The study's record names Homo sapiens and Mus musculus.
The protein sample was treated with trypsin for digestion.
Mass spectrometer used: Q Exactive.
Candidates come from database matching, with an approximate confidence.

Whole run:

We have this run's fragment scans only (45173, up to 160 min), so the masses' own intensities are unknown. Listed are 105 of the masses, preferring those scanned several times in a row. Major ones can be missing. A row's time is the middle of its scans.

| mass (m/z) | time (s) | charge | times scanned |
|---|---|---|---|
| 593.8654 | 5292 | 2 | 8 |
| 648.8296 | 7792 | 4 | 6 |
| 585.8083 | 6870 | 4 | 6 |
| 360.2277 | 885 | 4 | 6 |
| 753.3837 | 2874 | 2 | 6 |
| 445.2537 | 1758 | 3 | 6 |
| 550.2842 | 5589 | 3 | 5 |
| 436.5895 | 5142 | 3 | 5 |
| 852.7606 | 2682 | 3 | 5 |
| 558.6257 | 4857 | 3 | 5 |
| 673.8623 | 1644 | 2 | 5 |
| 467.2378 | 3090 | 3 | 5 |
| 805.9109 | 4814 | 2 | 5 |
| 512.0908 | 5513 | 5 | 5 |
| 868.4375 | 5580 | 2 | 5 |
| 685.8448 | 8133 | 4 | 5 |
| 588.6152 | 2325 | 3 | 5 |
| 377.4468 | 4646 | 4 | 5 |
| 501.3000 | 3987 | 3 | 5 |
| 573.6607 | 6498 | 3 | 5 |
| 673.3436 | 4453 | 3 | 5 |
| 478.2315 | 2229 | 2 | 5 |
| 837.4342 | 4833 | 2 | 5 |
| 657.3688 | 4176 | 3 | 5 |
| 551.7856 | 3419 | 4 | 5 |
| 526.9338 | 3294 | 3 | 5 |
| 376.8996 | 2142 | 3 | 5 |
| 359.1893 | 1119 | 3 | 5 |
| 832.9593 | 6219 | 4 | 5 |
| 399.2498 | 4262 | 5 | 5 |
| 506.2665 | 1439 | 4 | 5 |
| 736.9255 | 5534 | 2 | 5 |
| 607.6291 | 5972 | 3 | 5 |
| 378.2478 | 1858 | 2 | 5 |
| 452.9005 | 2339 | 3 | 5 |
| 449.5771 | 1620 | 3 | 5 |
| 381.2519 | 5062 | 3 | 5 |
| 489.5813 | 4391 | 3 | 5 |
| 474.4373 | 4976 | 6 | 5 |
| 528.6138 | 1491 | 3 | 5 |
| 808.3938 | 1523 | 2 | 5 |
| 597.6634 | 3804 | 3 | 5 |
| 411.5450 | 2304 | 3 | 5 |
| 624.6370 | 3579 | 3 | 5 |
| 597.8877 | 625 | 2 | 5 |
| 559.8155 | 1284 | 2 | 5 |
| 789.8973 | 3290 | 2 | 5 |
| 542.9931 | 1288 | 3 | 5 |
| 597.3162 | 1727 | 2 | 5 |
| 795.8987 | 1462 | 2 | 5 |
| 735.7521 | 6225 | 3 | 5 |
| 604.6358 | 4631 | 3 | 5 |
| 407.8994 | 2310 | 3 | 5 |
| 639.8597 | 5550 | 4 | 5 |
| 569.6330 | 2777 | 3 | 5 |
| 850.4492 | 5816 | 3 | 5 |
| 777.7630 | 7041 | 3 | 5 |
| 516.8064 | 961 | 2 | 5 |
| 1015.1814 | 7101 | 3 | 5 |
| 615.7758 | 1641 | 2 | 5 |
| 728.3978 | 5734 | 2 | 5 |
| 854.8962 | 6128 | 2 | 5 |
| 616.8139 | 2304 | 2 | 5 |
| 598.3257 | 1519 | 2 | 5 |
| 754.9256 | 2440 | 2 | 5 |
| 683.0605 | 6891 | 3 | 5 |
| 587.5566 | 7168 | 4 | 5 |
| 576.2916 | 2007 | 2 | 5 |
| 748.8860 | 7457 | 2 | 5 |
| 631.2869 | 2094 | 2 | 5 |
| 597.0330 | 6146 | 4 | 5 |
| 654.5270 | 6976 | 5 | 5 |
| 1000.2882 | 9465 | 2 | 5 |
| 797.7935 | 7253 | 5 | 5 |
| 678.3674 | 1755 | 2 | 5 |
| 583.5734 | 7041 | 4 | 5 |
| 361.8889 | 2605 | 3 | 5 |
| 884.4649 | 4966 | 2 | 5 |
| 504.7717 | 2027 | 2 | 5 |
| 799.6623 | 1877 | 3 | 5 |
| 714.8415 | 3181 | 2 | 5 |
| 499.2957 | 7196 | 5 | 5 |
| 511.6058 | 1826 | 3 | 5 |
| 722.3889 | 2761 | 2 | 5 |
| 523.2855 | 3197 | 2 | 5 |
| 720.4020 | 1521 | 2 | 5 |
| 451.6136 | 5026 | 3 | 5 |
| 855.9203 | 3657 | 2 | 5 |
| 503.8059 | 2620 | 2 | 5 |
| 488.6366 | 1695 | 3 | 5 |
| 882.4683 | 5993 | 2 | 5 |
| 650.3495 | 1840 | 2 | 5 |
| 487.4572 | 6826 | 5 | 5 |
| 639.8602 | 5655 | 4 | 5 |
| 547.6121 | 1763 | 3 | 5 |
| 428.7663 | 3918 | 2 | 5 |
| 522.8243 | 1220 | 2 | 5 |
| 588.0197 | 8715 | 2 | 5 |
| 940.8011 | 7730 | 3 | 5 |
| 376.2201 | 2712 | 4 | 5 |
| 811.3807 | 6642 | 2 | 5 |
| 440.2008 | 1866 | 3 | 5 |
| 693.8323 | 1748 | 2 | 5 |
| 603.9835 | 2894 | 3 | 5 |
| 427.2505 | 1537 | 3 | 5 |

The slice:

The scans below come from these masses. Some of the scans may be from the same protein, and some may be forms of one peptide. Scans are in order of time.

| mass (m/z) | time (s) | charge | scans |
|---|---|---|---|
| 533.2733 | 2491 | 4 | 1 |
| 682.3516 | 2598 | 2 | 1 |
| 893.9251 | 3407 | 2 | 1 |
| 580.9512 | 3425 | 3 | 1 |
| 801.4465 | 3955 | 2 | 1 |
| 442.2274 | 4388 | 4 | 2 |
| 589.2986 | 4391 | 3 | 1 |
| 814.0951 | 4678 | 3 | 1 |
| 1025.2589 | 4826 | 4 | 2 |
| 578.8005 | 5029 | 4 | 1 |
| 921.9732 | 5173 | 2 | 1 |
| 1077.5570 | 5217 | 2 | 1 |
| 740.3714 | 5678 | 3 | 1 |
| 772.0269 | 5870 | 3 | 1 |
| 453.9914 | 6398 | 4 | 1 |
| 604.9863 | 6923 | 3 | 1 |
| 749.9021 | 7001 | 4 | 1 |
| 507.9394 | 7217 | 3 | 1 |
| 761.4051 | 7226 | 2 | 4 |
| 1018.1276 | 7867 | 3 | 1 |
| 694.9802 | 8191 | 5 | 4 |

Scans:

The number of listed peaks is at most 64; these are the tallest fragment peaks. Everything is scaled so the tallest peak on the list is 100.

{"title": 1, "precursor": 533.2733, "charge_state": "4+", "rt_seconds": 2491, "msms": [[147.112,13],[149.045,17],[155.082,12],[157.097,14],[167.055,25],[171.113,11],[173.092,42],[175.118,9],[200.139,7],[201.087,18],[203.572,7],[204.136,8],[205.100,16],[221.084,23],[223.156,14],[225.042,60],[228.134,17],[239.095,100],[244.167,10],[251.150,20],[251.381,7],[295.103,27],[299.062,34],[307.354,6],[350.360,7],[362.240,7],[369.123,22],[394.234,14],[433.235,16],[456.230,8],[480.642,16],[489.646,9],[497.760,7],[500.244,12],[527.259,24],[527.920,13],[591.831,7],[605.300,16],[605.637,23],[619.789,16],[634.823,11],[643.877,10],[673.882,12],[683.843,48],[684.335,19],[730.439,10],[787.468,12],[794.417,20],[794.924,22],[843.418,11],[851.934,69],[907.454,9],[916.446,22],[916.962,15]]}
Peptide call: GAVAEDGDELRTEPEAKKSK
Confidence in the match: 90%
Other possibilities: none close
Protein: DNA repair nuclease/redox regulator APEX1 (APEX1, P27695)
Ions assigned: 851.934 [y15^2], 916.446 [y16^2], 794.924 [y14^2 13C], 794.417 [y14^2], 228.134 [b3], 394.234 [y7^2], 147.112 [y1], 787.468 [y7], 843.418 [y15-NH3^2], 643.877 [y11^2], 907.454 [y16-H2O^2], 200.139 [a3], 362.240 [y3]

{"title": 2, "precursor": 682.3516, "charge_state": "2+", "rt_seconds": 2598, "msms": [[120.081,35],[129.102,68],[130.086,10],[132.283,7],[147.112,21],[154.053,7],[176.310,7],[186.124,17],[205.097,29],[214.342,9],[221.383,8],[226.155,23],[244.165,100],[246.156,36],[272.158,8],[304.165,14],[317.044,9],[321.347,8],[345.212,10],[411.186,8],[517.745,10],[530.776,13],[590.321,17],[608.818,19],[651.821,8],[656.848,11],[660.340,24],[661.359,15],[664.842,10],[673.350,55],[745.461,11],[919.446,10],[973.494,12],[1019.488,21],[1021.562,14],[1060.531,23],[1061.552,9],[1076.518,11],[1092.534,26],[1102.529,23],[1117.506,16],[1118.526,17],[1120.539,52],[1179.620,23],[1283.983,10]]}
Peptide call: FGVSTGREGQTPK
Confidence in the match: 99%
Other possibilities: none close
Protein: Neuroblast differentiation-associated protein AHNAK (AHNAK, Q09666)
Ions assigned: 244.165 [y2], 129.102 [y1-H2O], 673.350 [prec-H2O^2], 1120.539 [b11], 120.081 [immonium F], 205.097 [b2], 1092.534 [a11], 1060.531 [y10], 226.155 [y2-H2O], 1102.529 [b11-H2O], 147.112 [y1], 1019.488 [b10], 608.818 [y12^2], 304.165 [b3], 530.776 [y10^2], 973.494 [y9], 345.212 [y3], 130.086 [y1-NH3]

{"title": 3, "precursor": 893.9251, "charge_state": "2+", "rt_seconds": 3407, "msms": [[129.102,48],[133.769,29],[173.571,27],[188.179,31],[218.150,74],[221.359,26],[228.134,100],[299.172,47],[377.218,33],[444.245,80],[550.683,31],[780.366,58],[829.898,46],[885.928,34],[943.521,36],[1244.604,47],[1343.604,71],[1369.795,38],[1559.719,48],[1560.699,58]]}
Peptide call: GAVAEDGDELRTEPEAK
Confidence in the match: 90%
Other possibilities: none close
Protein: DNA repair nuclease/redox regulator APEX1 (APEX1, P27695)
Ions assigned: 228.134 [b3], 444.245 [y4], 218.150 [y2], 1343.604 [b13], 780.366 [y14^2], 1559.719 [y14], 129.102 [y1-H2O], 1244.604 [y11], 299.172 [b4], 829.898 [y15^2], 943.521 [y8]

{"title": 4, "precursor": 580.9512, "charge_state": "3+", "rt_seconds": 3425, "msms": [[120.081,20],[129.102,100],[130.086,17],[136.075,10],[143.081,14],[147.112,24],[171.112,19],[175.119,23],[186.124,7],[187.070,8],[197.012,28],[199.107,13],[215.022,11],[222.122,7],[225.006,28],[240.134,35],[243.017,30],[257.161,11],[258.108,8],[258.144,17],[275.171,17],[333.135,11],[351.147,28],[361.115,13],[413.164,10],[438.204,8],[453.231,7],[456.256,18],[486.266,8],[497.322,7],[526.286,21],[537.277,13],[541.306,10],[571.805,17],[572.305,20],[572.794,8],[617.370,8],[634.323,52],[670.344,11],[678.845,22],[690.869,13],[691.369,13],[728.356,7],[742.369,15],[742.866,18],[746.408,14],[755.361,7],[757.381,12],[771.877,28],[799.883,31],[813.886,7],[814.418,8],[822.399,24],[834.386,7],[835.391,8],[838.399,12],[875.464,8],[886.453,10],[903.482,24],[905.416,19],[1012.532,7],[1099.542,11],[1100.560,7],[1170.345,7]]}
Peptide call: AADCISEPVNREPPSR
Confidence in the match: 99%
Other possibilities: none close
Protein: Glycerol-3-phosphate dehydrogenase, mitochondrial (GPD2, P43304)
Ions assigned: 634.323 [y11^2], 799.883 [y14^2], 175.119 [y1], 526.286 [y9^2], 456.256 [y4], 742.866 [y13^2 13C], 742.369 [y13^2], 143.081 [b2], 361.115 [b4], 691.369 [y12^2 13C], 690.869 [y12^2], 258.108 [b3]

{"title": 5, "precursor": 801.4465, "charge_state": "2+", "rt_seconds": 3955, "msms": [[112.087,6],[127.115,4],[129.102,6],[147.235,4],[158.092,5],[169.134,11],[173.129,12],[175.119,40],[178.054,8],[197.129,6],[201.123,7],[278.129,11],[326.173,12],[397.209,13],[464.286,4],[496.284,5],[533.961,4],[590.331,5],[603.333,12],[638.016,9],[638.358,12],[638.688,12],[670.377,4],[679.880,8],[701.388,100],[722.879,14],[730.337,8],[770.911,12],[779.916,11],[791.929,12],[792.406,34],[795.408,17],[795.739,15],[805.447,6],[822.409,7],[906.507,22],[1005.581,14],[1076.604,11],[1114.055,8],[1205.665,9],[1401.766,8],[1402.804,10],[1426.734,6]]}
Peptide call: TVPVEAVTSKTSNIR
Confidence in the match: 99%
Other possibilities: none close
Protein: Src substrate cortactin (CTTN, Q14247)
Ions assigned: 701.388 [y13^2], 175.119 [y1], 906.507 [y8], 1005.581 [y9], 397.209 [PVEA internal], 603.333 [y11^2], 326.173 [PVE internal], 173.129 [a2], 169.134 [VP-CO internal], 1076.604 [y10], 1205.665 [y11], 1401.766 [y13], 201.123 [b2], 805.447 [y7], 197.129 [VP internal], 112.087 [immonium R-NH3], 590.331 [y5], 158.092 [y1-NH3]

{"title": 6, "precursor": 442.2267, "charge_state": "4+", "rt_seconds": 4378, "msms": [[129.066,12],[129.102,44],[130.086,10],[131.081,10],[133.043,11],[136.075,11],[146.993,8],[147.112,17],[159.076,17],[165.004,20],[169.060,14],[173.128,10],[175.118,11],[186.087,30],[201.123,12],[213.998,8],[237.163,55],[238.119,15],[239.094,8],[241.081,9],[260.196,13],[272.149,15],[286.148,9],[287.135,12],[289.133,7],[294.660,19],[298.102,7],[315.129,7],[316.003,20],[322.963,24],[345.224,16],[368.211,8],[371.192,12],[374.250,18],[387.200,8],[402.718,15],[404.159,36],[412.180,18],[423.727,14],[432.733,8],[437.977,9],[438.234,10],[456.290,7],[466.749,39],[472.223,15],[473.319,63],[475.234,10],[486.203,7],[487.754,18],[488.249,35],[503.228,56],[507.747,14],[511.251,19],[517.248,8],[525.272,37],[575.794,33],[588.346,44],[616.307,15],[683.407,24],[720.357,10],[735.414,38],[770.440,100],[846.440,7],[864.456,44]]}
Peptide call: C(cam)KDVLTGQEFDVRAK
Confidence in the match: 99%
Other possibilities: none close
Protein: Glycerol-3-phosphate dehydrogenase, mitochondrial (GPD2, P43304)
Ions assigned: 473.319 [y4], 503.228 [b4], 237.163 [y4^2], 864.456 [y7], 129.102 [y1-H2O], 588.346 [y5], 735.414 [y6], 525.272 [y9^2], 404.159 [b3], 488.249 [y8-NH3^2], 575.794 [y10^2], 186.087 [GQ internal], 374.250 [y3], 487.754 [y8-H2O^2], 147.112 [y1], 159.076 [TG internal], 616.307 [b5], 423.727 [y7-H2O^2], 201.123 [y2-NH3], 287.135 [TGQ internal], 133.043 [a1], 131.081 [TG-CO internal], 130.086 [y1-NH3], 475.234 [a4], 432.733 [y7^2], 368.211 [y6^2], 486.203 [b4-NH3], 289.133 [b2], 456.290 [y4-NH3], 315.129 [GQE internal], 846.440 [y7-H2O]

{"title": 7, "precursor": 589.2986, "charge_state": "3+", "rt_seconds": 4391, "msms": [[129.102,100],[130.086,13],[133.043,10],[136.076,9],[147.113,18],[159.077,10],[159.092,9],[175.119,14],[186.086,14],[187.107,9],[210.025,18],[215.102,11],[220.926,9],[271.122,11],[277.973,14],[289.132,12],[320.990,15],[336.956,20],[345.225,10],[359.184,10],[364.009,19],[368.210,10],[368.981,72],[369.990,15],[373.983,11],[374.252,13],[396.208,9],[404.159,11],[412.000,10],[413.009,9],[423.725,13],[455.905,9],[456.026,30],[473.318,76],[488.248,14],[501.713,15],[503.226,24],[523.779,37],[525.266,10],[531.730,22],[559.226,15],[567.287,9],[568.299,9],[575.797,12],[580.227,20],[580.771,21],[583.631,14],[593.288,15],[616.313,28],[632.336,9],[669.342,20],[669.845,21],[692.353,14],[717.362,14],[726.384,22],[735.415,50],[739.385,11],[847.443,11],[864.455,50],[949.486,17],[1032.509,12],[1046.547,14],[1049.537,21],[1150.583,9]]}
The same neutral mass as scan 6, at another charge and at about the same time. The peaks in common include that scan's b5, y1, y3, y4, y6, y6^2, y7 and y10^2.
Peptide call: C(cam)KDVLTGQEFDVRAK
Confidence in the match: 90%
Other possibilities: none close
Protein: Glycerol-3-phosphate dehydrogenase, mitochondrial (GPD2, P43304)
Ions assigned: 129.102 [y1-H2O], 473.318 [y4], 864.455 [y7], 735.415 [y6], 616.313 [b5], 503.226 [b4], 580.771 [b10-H2O^2], 1049.537 [y9], 147.113 [y1], 717.362 [b6], 583.631 [prec-NH3^3], 186.086 [GQ internal], 488.248 [y8-NH3^2], 423.725 [y7-H2O^2], 374.252 [y3], 130.086 [y1-NH3], 575.797 [y10^2], 289.132 [b2], 1032.509 [y9-NH3], 404.159 [b3], 739.385 [y13^2], 271.122 [b2-H2O], 215.102 [DV internal], 159.077 [TG internal], 359.184 [b6^2], 133.043 [a1], 368.210 [y6^2], 187.107 [DV-CO internal], 632.336 [y11^2], 1150.583 [y10], 567.287 [y10-NH3^2]

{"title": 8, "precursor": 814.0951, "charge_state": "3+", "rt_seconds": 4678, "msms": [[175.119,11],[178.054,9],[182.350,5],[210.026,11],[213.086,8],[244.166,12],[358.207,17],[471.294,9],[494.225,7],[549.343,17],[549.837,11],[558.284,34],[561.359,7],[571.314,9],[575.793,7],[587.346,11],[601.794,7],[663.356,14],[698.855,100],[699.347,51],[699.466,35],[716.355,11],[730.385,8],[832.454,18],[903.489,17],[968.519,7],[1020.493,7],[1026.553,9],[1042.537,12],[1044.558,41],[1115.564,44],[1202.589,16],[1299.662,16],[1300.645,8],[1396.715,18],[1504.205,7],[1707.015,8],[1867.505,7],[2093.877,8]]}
Peptide call: GTKALGSKATEPPSPDAGELSLASR
Confidence in the match: 90%
Other possibilities: none close
Protein: ATP-dependent RNA helicase SUPV3L1, mitochondrial (SUPV3L1, Q8IYB8)
Ions assigned: 698.855 [y14^2], 1115.564 [y11], 1044.558 [b11], 558.284 [y11^2], 832.454 [y8], 1396.715 [y14], 903.489 [y9], 358.207 [b4], 1299.662 [y13], 1202.589 [y12], 663.356 [b14^2], 175.119 [y1], 471.294 [b5], 1026.553 [b11-H2O], 571.314 [b12^2], 213.086 [PD internal], 494.225 [PPSPD internal], 601.794 [y12^2]

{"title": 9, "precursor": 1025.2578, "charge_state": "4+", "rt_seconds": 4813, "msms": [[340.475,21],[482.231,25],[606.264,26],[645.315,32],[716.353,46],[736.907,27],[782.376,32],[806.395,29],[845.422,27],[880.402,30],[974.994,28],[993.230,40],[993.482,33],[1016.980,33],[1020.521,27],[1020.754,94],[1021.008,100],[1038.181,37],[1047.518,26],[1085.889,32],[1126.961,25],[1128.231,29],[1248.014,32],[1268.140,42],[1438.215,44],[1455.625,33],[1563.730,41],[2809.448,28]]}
Peptide call: KSEHLSVRPQTALEENETQ(deam)KEVPQDQHLEAPADQSK
Confidence in the match: 40%
Other possibilities: KSEHLSVRPQTALEEN(deam)ETQKEVPQDQHLEAPADQSK 10%; another sequence or form 50%
Localization is not certain.
Protein: Small ribosomal subunit protein mS23 (MRPS23, Q9Y3D9), if the peptide is right
Ions assigned, assuming the first: 1021.008 [prec-NH3^4], 1020.754 [prec-H2O^4], 716.353 [y7], 1438.215 [b25^2], 1268.140 [b22^2], 1563.730 [y14], 993.230 [y35^4], 993.482 [y35^4 13C], 645.315 [y6], 782.376 [y14^2], 1128.231 [b29^3], 974.994 [b17^2], 1047.518 [b27^3], 606.264 [PQDQH internal], 482.231 [b4]

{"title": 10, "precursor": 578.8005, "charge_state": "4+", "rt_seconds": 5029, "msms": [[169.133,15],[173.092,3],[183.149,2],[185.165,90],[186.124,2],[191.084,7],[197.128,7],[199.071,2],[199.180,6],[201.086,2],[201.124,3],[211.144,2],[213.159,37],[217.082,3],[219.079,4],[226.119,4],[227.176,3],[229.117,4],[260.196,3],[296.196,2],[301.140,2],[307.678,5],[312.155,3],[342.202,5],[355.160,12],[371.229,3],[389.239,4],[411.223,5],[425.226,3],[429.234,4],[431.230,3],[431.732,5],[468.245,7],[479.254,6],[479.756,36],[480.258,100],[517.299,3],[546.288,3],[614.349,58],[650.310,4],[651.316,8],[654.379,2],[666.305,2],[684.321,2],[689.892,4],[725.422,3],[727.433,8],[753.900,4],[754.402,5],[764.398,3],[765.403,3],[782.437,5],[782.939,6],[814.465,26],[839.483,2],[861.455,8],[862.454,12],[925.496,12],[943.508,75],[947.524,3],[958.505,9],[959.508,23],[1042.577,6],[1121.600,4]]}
Peptide call: SMAEDTINAAVKTHNLKAGPSR with an M+1 precursor
Confidence in the match: 55%
Other possibilities: another sequence or form 45%
Protein: Glycerol-3-phosphate dehydrogenase, mitochondrial (GPD2, P43304), if the peptide is right
Ions assigned: 191.084 [a2], 782.939 [y15^2 13C], 782.437 [y15^2], 689.892 [y13^2], 219.079 [b2], 725.422 [y14^2], 654.379 [y12^2]

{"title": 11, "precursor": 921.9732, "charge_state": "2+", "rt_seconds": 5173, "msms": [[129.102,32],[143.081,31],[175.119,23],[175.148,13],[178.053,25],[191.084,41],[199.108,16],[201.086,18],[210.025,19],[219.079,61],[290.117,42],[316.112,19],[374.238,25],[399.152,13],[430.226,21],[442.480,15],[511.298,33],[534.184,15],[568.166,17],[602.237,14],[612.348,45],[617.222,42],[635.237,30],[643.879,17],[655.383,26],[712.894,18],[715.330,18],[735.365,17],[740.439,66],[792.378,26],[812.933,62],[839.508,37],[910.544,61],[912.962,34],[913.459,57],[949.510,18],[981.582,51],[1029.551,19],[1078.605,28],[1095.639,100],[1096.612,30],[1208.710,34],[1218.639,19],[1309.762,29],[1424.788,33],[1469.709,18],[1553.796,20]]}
Peptide call: SMAEDTINAAVKTHNLK
Confidence in the match: 99%
Other possibilities: none close
Protein: Glycerol-3-phosphate dehydrogenase, mitochondrial (GPD2, P43304)
Ions assigned: 1095.639 [y10], 740.439 [y6], 812.933 [y15^2], 910.544 [y8], 219.079 [b2], 913.459 [prec-NH3^2], 981.582 [y9], 612.348 [y5], 617.222 [b6-H2O], 290.117 [b3], 191.084 [a2], 839.508 [y7], 912.962 [prec-H2O^2], 1208.710 [y11], 1424.788 [y13], 511.298 [y4], 129.102 [y1-H2O], 143.081 [AA internal], 635.237 [b6], 1309.762 [y12], 1078.605 [y10-NH3], 792.378 [b15^2], 655.383 [y12^2], 374.238 [y3], 316.112 [AED internal], 1469.709 [b14], 201.086 [AE internal], 712.894 [y13^2], 735.365 [b14^2], 534.184 [b5]

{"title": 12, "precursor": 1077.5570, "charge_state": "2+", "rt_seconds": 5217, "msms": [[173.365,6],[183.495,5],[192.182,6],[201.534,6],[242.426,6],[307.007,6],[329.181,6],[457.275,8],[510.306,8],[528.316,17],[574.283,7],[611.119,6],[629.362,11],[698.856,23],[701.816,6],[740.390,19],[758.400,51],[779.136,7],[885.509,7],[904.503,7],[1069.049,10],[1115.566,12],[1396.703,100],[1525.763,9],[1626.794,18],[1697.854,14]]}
Compared with scan 8, the neutral mass is about 286.16 Da lighter. The peaks in common include that scan's y11, y14 and y14^2. Shifted by that mass: that scan's b11 to 758.400 (b8 here).
Peptide call: ALGSKATEPPSPDAGELSLASR
Confidence in the match: 90%
Other possibilities: none close
Protein: ATP-dependent RNA helicase SUPV3L1, mitochondrial (SUPV3L1, Q8IYB8)
Ions assigned: 1396.703 [y14], 758.400 [b8], 698.856 [y14^2], 740.390 [b8-H2O], 1626.794 [y16], 528.316 [b6], 1115.566 [y11], 629.362 [b7], 1069.049 [prec-NH3^2], 1525.763 [y15], 457.275 [b5], 510.306 [b6-H2O], 329.181 [b4]

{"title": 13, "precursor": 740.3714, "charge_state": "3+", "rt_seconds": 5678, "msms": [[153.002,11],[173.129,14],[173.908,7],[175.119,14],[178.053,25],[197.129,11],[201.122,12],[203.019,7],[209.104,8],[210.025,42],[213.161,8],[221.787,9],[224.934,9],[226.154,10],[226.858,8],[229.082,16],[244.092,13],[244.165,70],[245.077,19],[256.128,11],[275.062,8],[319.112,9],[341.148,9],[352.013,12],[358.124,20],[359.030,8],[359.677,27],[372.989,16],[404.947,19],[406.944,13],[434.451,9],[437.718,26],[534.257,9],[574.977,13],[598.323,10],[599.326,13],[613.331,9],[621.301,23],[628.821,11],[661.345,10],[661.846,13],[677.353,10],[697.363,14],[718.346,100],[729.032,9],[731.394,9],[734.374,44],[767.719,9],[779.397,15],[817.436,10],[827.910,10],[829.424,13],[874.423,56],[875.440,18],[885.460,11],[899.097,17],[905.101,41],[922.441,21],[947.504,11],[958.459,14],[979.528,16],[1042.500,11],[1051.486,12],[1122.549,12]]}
Peptide call: MSETHKLLNLEGFPSGSQSR with an M+1 precursor
Confidence in the match: 90%
Other possibilities: none close
Protein: ATP-dependent RNA helicase SUPV3L1, mitochondrial (SUPV3L1, Q8IYB8)
Ions assigned: 718.346 [y7], 734.374 [prec-NH3^3], 359.677 [y7^2], 621.301 [y6], 922.441 [y9], 175.119 [y1], 1051.486 [y10], 885.460 [y16^2], 677.353 [b12^2], 534.257 [y5]

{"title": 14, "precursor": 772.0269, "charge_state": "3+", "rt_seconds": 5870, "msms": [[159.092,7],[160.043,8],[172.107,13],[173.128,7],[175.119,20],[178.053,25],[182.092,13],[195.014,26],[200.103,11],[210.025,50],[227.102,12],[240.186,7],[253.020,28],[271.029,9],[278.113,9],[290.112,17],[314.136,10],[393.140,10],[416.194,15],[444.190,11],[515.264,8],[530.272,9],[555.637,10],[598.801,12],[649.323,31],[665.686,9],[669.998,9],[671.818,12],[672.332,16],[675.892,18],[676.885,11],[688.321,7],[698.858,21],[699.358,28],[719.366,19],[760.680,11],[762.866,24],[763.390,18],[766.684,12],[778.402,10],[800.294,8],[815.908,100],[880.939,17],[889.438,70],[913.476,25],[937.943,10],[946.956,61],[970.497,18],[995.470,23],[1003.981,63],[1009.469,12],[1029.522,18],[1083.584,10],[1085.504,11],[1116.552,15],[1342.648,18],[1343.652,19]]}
Peptide call: GSYNDFSFVTHTNREGVPMR
Confidence in the match: 99%
Other possibilities: none close
Protein: Phosphatidylserine decarboxylase proenzyme, mitochondrial (PISD, Q9UG56)
Ions assigned: 815.908 [y14^2], 889.438 [y15^2], 1003.981 [y17^2], 946.956 [y16^2], 649.323 [y11^2], 699.358 [y12^2 13C], 995.470 [y17-NH3^2], 698.858 [y12^2], 175.119 [y1], 763.390 [y13-H2O^2], 290.112 [b3-H2O], 598.801 [y10^2], 1085.504 [y18^2], 393.140 [YND internal], 937.943 [y16-H2O^2], 278.113 [YN internal], 530.272 [y9^2]

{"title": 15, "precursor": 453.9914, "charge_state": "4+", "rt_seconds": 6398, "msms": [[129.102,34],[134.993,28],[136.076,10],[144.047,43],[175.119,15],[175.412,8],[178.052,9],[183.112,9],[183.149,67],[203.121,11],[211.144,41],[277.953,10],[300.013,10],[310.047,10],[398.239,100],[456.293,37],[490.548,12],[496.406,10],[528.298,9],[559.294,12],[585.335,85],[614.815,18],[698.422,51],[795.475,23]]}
Peptide call: ISDLRIPPNWYPDAR
Confidence in the match: 85%
Other possibilities: another sequence or form 15%
Protein: ATP-dependent RNA helicase SUPV3L1, mitochondrial (SUPV3L1, Q8IYB8)
Ions assigned: 398.239 [b7^2], 585.335 [b5], 183.149 [IP-CO internal], 698.422 [b6], 211.144 [IP internal], 795.475 [b7], 614.815 [y10^2], 175.119 [y1], 136.076 [immonium Y], 183.112 [b2-H2O]

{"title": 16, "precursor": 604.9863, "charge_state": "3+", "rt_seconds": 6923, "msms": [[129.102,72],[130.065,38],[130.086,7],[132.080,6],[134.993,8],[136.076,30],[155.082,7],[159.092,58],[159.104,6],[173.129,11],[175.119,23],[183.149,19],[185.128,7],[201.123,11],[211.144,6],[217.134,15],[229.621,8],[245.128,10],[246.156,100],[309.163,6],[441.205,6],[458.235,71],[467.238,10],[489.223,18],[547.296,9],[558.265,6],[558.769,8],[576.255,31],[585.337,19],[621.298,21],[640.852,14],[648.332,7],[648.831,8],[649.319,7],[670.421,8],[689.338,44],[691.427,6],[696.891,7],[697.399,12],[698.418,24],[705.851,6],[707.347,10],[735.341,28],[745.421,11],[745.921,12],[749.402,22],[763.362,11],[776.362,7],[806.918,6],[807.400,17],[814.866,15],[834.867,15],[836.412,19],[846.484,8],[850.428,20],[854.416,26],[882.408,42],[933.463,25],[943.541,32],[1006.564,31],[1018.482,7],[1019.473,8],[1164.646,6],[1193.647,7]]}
The same neutral mass as scan 15, in a different charge state, but 9 min later. The peaks in common include scan 15's b5, b6 and y1.
Peptide call: ISDLRIPPNWYPDAR
Confidence in the match: 99%
Other possibilities: none close
Protein: ATP-dependent RNA helicase SUPV3L1, mitochondrial (SUPV3L1, Q8IYB8)
Ions assigned: 246.156 [y2], 458.235 [y4], 159.092 [immonium W], 1006.564 [b9], 136.076 [immonium Y], 698.418 [b6], 175.119 [y1], 749.402 [y12^2], 621.298 [y5], 850.428 [y14^2], 585.337 [b5], 183.149 [IP-CO internal], 201.123 [b2], 173.129 [a2], 670.421 [a6], 558.769 [y9^2 13C], 229.621 [y4^2], 1018.482 [y8], 211.144 [IP internal], 806.918 [y13^2], 558.265 [y9^2], 441.205 [y4-NH3]

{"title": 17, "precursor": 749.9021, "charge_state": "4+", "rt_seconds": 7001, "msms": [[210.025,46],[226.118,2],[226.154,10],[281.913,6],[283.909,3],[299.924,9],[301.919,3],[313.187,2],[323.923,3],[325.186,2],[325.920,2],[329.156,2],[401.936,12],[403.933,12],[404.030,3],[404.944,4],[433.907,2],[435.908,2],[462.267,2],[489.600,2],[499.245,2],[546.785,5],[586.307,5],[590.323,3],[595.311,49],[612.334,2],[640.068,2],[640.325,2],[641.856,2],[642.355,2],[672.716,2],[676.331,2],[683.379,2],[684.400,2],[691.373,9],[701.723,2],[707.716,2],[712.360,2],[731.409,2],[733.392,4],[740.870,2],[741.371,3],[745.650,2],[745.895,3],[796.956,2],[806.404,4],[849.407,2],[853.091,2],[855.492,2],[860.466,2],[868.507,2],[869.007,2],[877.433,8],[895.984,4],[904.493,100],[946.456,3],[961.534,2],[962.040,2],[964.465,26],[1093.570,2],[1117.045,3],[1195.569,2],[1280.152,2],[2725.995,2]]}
Peptide call: RGDVLAAWSGIRPLVTDPKSADTQSISR
Confidence in the match: 90%
Other possibilities: none close
Protein: Glycerol-3-phosphate dehydrogenase, mitochondrial (GPD2, P43304)
Ions assigned: 904.493 [b17^2], 595.311 [y11^2], 964.465 [y9], 226.154 [PK internal], 691.373 [y6], 877.433 [y8], 586.307 [y11-H2O^2], 546.785 [y10^2], 895.984 [b17-NH3^2], 806.404 [y7], 745.895 [prec-NH3^4 13C], 946.456 [y9-H2O], 590.323 [y5], 313.187 [PKS internal], 745.650 [prec-NH3^4], 683.379 [b7], 642.355 [b12^2 13C], 329.156 [b3], 462.267 [y4], 641.856 [b12^2]

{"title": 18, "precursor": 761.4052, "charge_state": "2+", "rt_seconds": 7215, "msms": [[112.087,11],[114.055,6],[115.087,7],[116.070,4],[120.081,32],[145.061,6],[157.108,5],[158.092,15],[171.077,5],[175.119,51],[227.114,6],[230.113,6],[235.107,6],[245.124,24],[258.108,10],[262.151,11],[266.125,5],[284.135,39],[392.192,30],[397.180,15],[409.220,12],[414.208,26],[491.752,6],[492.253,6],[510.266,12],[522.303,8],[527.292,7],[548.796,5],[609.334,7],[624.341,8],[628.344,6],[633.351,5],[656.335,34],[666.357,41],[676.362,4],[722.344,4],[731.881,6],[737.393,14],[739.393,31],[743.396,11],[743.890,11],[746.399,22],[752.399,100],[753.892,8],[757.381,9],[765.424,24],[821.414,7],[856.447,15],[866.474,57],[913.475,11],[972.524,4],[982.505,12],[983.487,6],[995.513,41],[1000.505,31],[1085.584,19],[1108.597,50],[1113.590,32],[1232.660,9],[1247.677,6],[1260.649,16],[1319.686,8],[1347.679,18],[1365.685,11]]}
Peptide call: (ac)-AGSRLETVGSIFSR
Confidence in the match: 99%
Other possibilities: none close
Protein: Small ribosomal subunit protein mS23 (MRPS23, Q9Y3D9)
Ions assigned: 752.399 [prec-H2O^2], 866.474 [y8], 175.119 [y1], 1108.597 [y10], 666.357 [y6], 995.513 [y9], 656.335 [b6], 120.081 [immonium F], 1113.590 [b11], 1000.505 [b10], 392.192 [y3-NH3], 414.208 [b4], 245.124 [y2-NH3], 765.424 [y7], 1347.679 [b13], 1260.649 [b12], 856.447 [b8], 397.180 [b4-NH3], 158.092 [y1-NH3], 409.220 [y3], 510.266 [b5-NH3], 913.475 [b9], 262.151 [y2], 112.087 [immonium R-NH3], 258.108 [b3], 1232.660 [a12], 757.381 [b7], 1319.686 [a13], 522.303 [y4], 624.341 [y11-NH3^2], 527.292 [b5], 609.334 [y5], 983.487 [b10-NH3], 235.107 [FS internal], 230.113 [a3], 145.061 [GS internal], 492.253 [b10-H2O^2 13C], 1247.677 [y11-NH3], 628.344 [a6], 491.752 [b10-H2O^2], 114.055 [b1], 171.077 [b2], 157.108 [y1-H2O], 676.362 [y12^2]

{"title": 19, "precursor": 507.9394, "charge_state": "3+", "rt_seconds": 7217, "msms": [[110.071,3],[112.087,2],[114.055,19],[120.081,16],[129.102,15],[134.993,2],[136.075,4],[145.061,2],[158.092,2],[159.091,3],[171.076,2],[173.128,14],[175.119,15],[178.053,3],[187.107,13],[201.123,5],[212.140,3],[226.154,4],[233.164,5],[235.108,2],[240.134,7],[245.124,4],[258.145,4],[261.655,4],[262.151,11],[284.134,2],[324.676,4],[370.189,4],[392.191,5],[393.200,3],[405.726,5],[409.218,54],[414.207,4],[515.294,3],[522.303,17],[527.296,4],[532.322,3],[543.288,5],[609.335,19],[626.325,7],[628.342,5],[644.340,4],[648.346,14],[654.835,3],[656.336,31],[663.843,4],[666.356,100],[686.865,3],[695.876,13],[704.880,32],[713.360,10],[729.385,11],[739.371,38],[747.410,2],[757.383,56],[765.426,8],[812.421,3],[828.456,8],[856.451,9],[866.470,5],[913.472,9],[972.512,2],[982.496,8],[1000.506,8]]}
The same neutral mass as scan 18, in a different charge state and at about the same time. Shared peaks include scan 18's y1, y2, y3, y4, y5, y6, y7 and y8.
Peptide call: (ac)-AGSRLETVGSIFSR
Confidence in the match: 99%
Other possibilities: none close
Protein: Small ribosomal subunit protein mS23 (MRPS23, Q9Y3D9)
Ions assigned: 666.356 [y6], 757.383 [b7], 409.218 [y3], 739.371 [b7-H2O], 704.880 [y13^2], 656.336 [b6], 114.055 [b1], 609.335 [y5], 522.303 [y4], 120.081 [immonium F], 175.119 [y1], 648.346 [y6-H2O], 173.128 [TV-CO internal], 695.876 [y13-H2O^2], 262.151 [y2], 729.385 [a7], 856.451 [b8], 913.472 [b9], 828.456 [a8], 982.496 [b10-H2O], 765.426 [y7], 1000.506 [b10], 240.134 [TVG-H2O internal], 201.123 [TV internal], 392.191 [y3-NH3], 628.342 [a6], 866.470 [y8], 324.676 [y6-H2O^2], 527.296 [b5], 414.207 [b4], 370.189 [b7-H2O^2], 245.124 [y2-NH3], 261.655 [y4^2], 258.145 [TVG internal], 972.512 [a10], 171.076 [b2], 145.061 [GS internal], 747.410 [y7-H2O], 235.108 [FS internal], 112.087 [immonium R-NH3], 158.092 [y1-NH3]

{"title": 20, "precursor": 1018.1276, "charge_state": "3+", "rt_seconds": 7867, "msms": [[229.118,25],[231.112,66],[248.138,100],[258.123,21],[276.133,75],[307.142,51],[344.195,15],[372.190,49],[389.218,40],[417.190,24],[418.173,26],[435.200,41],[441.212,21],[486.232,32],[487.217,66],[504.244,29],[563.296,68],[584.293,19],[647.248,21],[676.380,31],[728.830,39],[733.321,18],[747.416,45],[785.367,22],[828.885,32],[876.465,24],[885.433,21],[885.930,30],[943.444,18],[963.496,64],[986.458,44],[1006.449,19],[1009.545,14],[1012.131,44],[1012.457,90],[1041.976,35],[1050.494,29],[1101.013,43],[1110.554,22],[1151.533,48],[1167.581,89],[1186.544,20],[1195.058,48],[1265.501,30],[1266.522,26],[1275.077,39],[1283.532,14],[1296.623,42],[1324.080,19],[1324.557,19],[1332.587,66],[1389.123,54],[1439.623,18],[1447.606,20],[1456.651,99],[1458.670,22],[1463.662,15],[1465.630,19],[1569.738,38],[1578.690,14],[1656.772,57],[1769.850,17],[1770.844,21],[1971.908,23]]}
Peptide call: QFLDC(cam)STTQSDLSLC(cam)EGFSEALKQC(cam)K
Confidence in the match: 99%
Other possibilities: none close
Protein: Coiled-coil-helix-coiled-coil-helix domain-containing protein 10, mitochondrial (CHCHD10, Q8WYQ3)
Ions assigned: 248.138 [a2], 1456.651 [y12], 1012.457 [prec-NH3^3], 1167.581 [y10], 276.133 [b2], 563.296 [y4], 487.217 [b4-NH3], 1332.587 [y23^2], 963.496 [y8], 1656.772 [y14], 1389.123 [y24^2], 307.142 [y2], 372.190 [b3-NH3], 1195.058 [y21^2], 1151.533 [y20^2], 747.416 [y6], 986.458 [y17^2], 1012.131 [prec-H2O^3], 1101.013 [y19^2], 1296.623 [y11], 435.200 [y3], 389.218 [b3], 1275.077 [y22^2], 728.830 [y12^2], 1569.738 [y13], 1041.976 [y18-NH3^2], 486.232 [b4-H2O], 828.885 [y14^2], 676.380 [y5], 1265.501 [b11-H2O], 885.930 [y15^2 13C], 504.244 [b4], 1050.494 [y18^2], 418.173 [y3-NH3], 229.118 [LD internal], 876.465 [y7], 417.190 [y3-H2O], 1971.908 [y17], 785.367 [y13^2], 1110.554 [y9], 647.248 [b5-NH3], 1770.844 [y15 13C], 885.433 [y15^2], 258.123 [b2-H2O], 1186.544 [y21-NH3^2], 1465.630 [b13-H2O], 584.293 [y10^2], 1324.080 [y23-NH3^2], 1439.623 [y12-NH3], 1769.850 [y15], 1283.532 [b11], 1578.690 [b14-H2O]

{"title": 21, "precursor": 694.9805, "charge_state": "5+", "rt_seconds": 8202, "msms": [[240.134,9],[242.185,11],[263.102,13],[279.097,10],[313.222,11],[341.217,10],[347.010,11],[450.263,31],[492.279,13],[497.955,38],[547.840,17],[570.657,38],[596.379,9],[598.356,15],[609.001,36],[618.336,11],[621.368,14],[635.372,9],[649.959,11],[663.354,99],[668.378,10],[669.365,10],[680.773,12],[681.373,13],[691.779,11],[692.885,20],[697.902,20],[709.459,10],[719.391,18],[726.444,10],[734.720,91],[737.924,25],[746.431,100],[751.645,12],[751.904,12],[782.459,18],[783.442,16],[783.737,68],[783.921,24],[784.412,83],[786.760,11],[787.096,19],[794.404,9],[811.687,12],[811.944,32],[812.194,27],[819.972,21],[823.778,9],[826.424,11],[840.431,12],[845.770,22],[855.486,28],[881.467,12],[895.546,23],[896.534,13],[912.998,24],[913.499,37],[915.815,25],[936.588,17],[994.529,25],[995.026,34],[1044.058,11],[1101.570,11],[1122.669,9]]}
Peptide call: AGVLKEKPLWFDVYDAFPPLREPVFQRPR
Confidence in the match: 99%
Other possibilities: none close
Protein: Small ribosomal subunit protein mS23 (MRPS23, Q9Y3D9)
Ions assigned: 746.431 [y12^2], 663.354 [y16^3], 734.720 [y18^3], 783.737 [y19^3], 570.657 [y14^3], 497.955 [y12^3], 913.499 [y15^2 13C], 609.001 [y15^3], 995.026 [y16^2 13C], 450.263 [y7^2], 855.486 [y14^2], 994.529 [y16^2], 737.924 [y12-NH3^2], 915.815 [y22^3], 912.998 [y15^2], 845.770 [y20^3], 819.972 [y13^2], 692.885 [b12^2], 697.902 [y11^2], 936.588 [b9], 598.356 [b6], 263.102 [FD internal], 881.467 [b15^2], 680.773 [y28^5], 1101.570 [y18^2], 1044.058 [y17^2], 242.185 [LK internal], 313.222 [a4], 341.217 [b4], 669.365 [y27^5], 279.097 [YD internal], 726.444 [b7], 635.372 [b11^2], 1122.669 [b10]

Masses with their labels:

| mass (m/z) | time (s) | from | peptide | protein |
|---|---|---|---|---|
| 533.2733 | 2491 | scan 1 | GAVAEDGDELRTEPEAKKSK | APEX1 |
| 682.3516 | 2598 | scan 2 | FGVSTGREGQTPK | AHNAK |
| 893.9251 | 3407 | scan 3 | GAVAEDGDELRTEPEAK | APEX1 |
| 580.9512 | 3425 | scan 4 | AADCISEPVNREPPSR | GPD2 |
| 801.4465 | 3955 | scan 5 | TVPVEAVTSKTSNIR | CTTN |
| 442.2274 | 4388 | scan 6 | C(cam)KDVLTGQEFDVRAK | GPD2 |
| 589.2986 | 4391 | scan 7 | C(cam)KDVLTGQEFDVRAK | GPD2 |
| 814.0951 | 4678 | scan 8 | GTKALGSKATEPPSPDAGELSLASR | SUPV3L1 |
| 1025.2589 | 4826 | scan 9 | KSEHLSVRPQTALEENETQ(deam)KEVPQDQHLEAPADQSK (only a guess) | MRPS23, if the peptide is right |
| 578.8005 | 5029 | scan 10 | SMAEDTINAAVKTHNLKAGPSR with an M+1 precursor (uncertain) | GPD2, if the peptide is right |
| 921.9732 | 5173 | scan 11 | SMAEDTINAAVKTHNLK | GPD2 |
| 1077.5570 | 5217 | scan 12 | ALGSKATEPPSPDAGELSLASR | SUPV3L1 |
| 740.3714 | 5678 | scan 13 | MSETHKLLNLEGFPSGSQSR with an M+1 precursor | SUPV3L1 |
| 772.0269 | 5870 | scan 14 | GSYNDFSFVTHTNREGVPMR | PISD |
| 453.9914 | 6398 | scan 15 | ISDLRIPPNWYPDAR | SUPV3L1 |
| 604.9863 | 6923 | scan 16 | ISDLRIPPNWYPDAR | SUPV3L1 |
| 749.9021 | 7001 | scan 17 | RGDVLAAWSGIRPLVTDPKSADTQSISR | GPD2 |
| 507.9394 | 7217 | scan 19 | (ac)-AGSRLETVGSIFSR | MRPS23 |
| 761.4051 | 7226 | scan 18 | (ac)-AGSRLETVGSIFSR | MRPS23 |
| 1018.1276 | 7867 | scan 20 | QFLDC(cam)STTQSDLSLC(cam)EGFSEALKQC(cam)K | CHCHD10 |
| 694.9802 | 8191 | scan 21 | AGVLKEKPLWFDVYDAFPPLREPVFQRPR | MRPS23 |

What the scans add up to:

- Scans 1 and 3: 2 peptides of DNA repair nuclease/redox regulator APEX1 (APEX1, P27695). These scans cover residues 8-27 of its 318 residues.
- Scans 4, 6, 7, 11 and 17: 4 peptides of Glycerol-3-phosphate dehydrogenase, mitochondrial (GPD2, P43304). These scans cover residues 42-57, 270-284, 391-418 and 442-458 of its 727 residues. Scan 10 may belong here too.
- Scans 8, 12, 13, 15 and 16: 4 peptides of ATP-dependent RNA helicase SUPV3L1, mitochondrial (SUPV3L1, Q8IYB8). These scans cover residues 182-196, 679-698 and 712-736 of its 786 residues.
- Scans 18, 19 and 21: 2 peptides of Small ribosomal subunit protein mS23 (MRPS23, Q9Y3D9). These scans cover residues 2-15 and 22-50 of its 190 residues. Scan 9 may belong here too.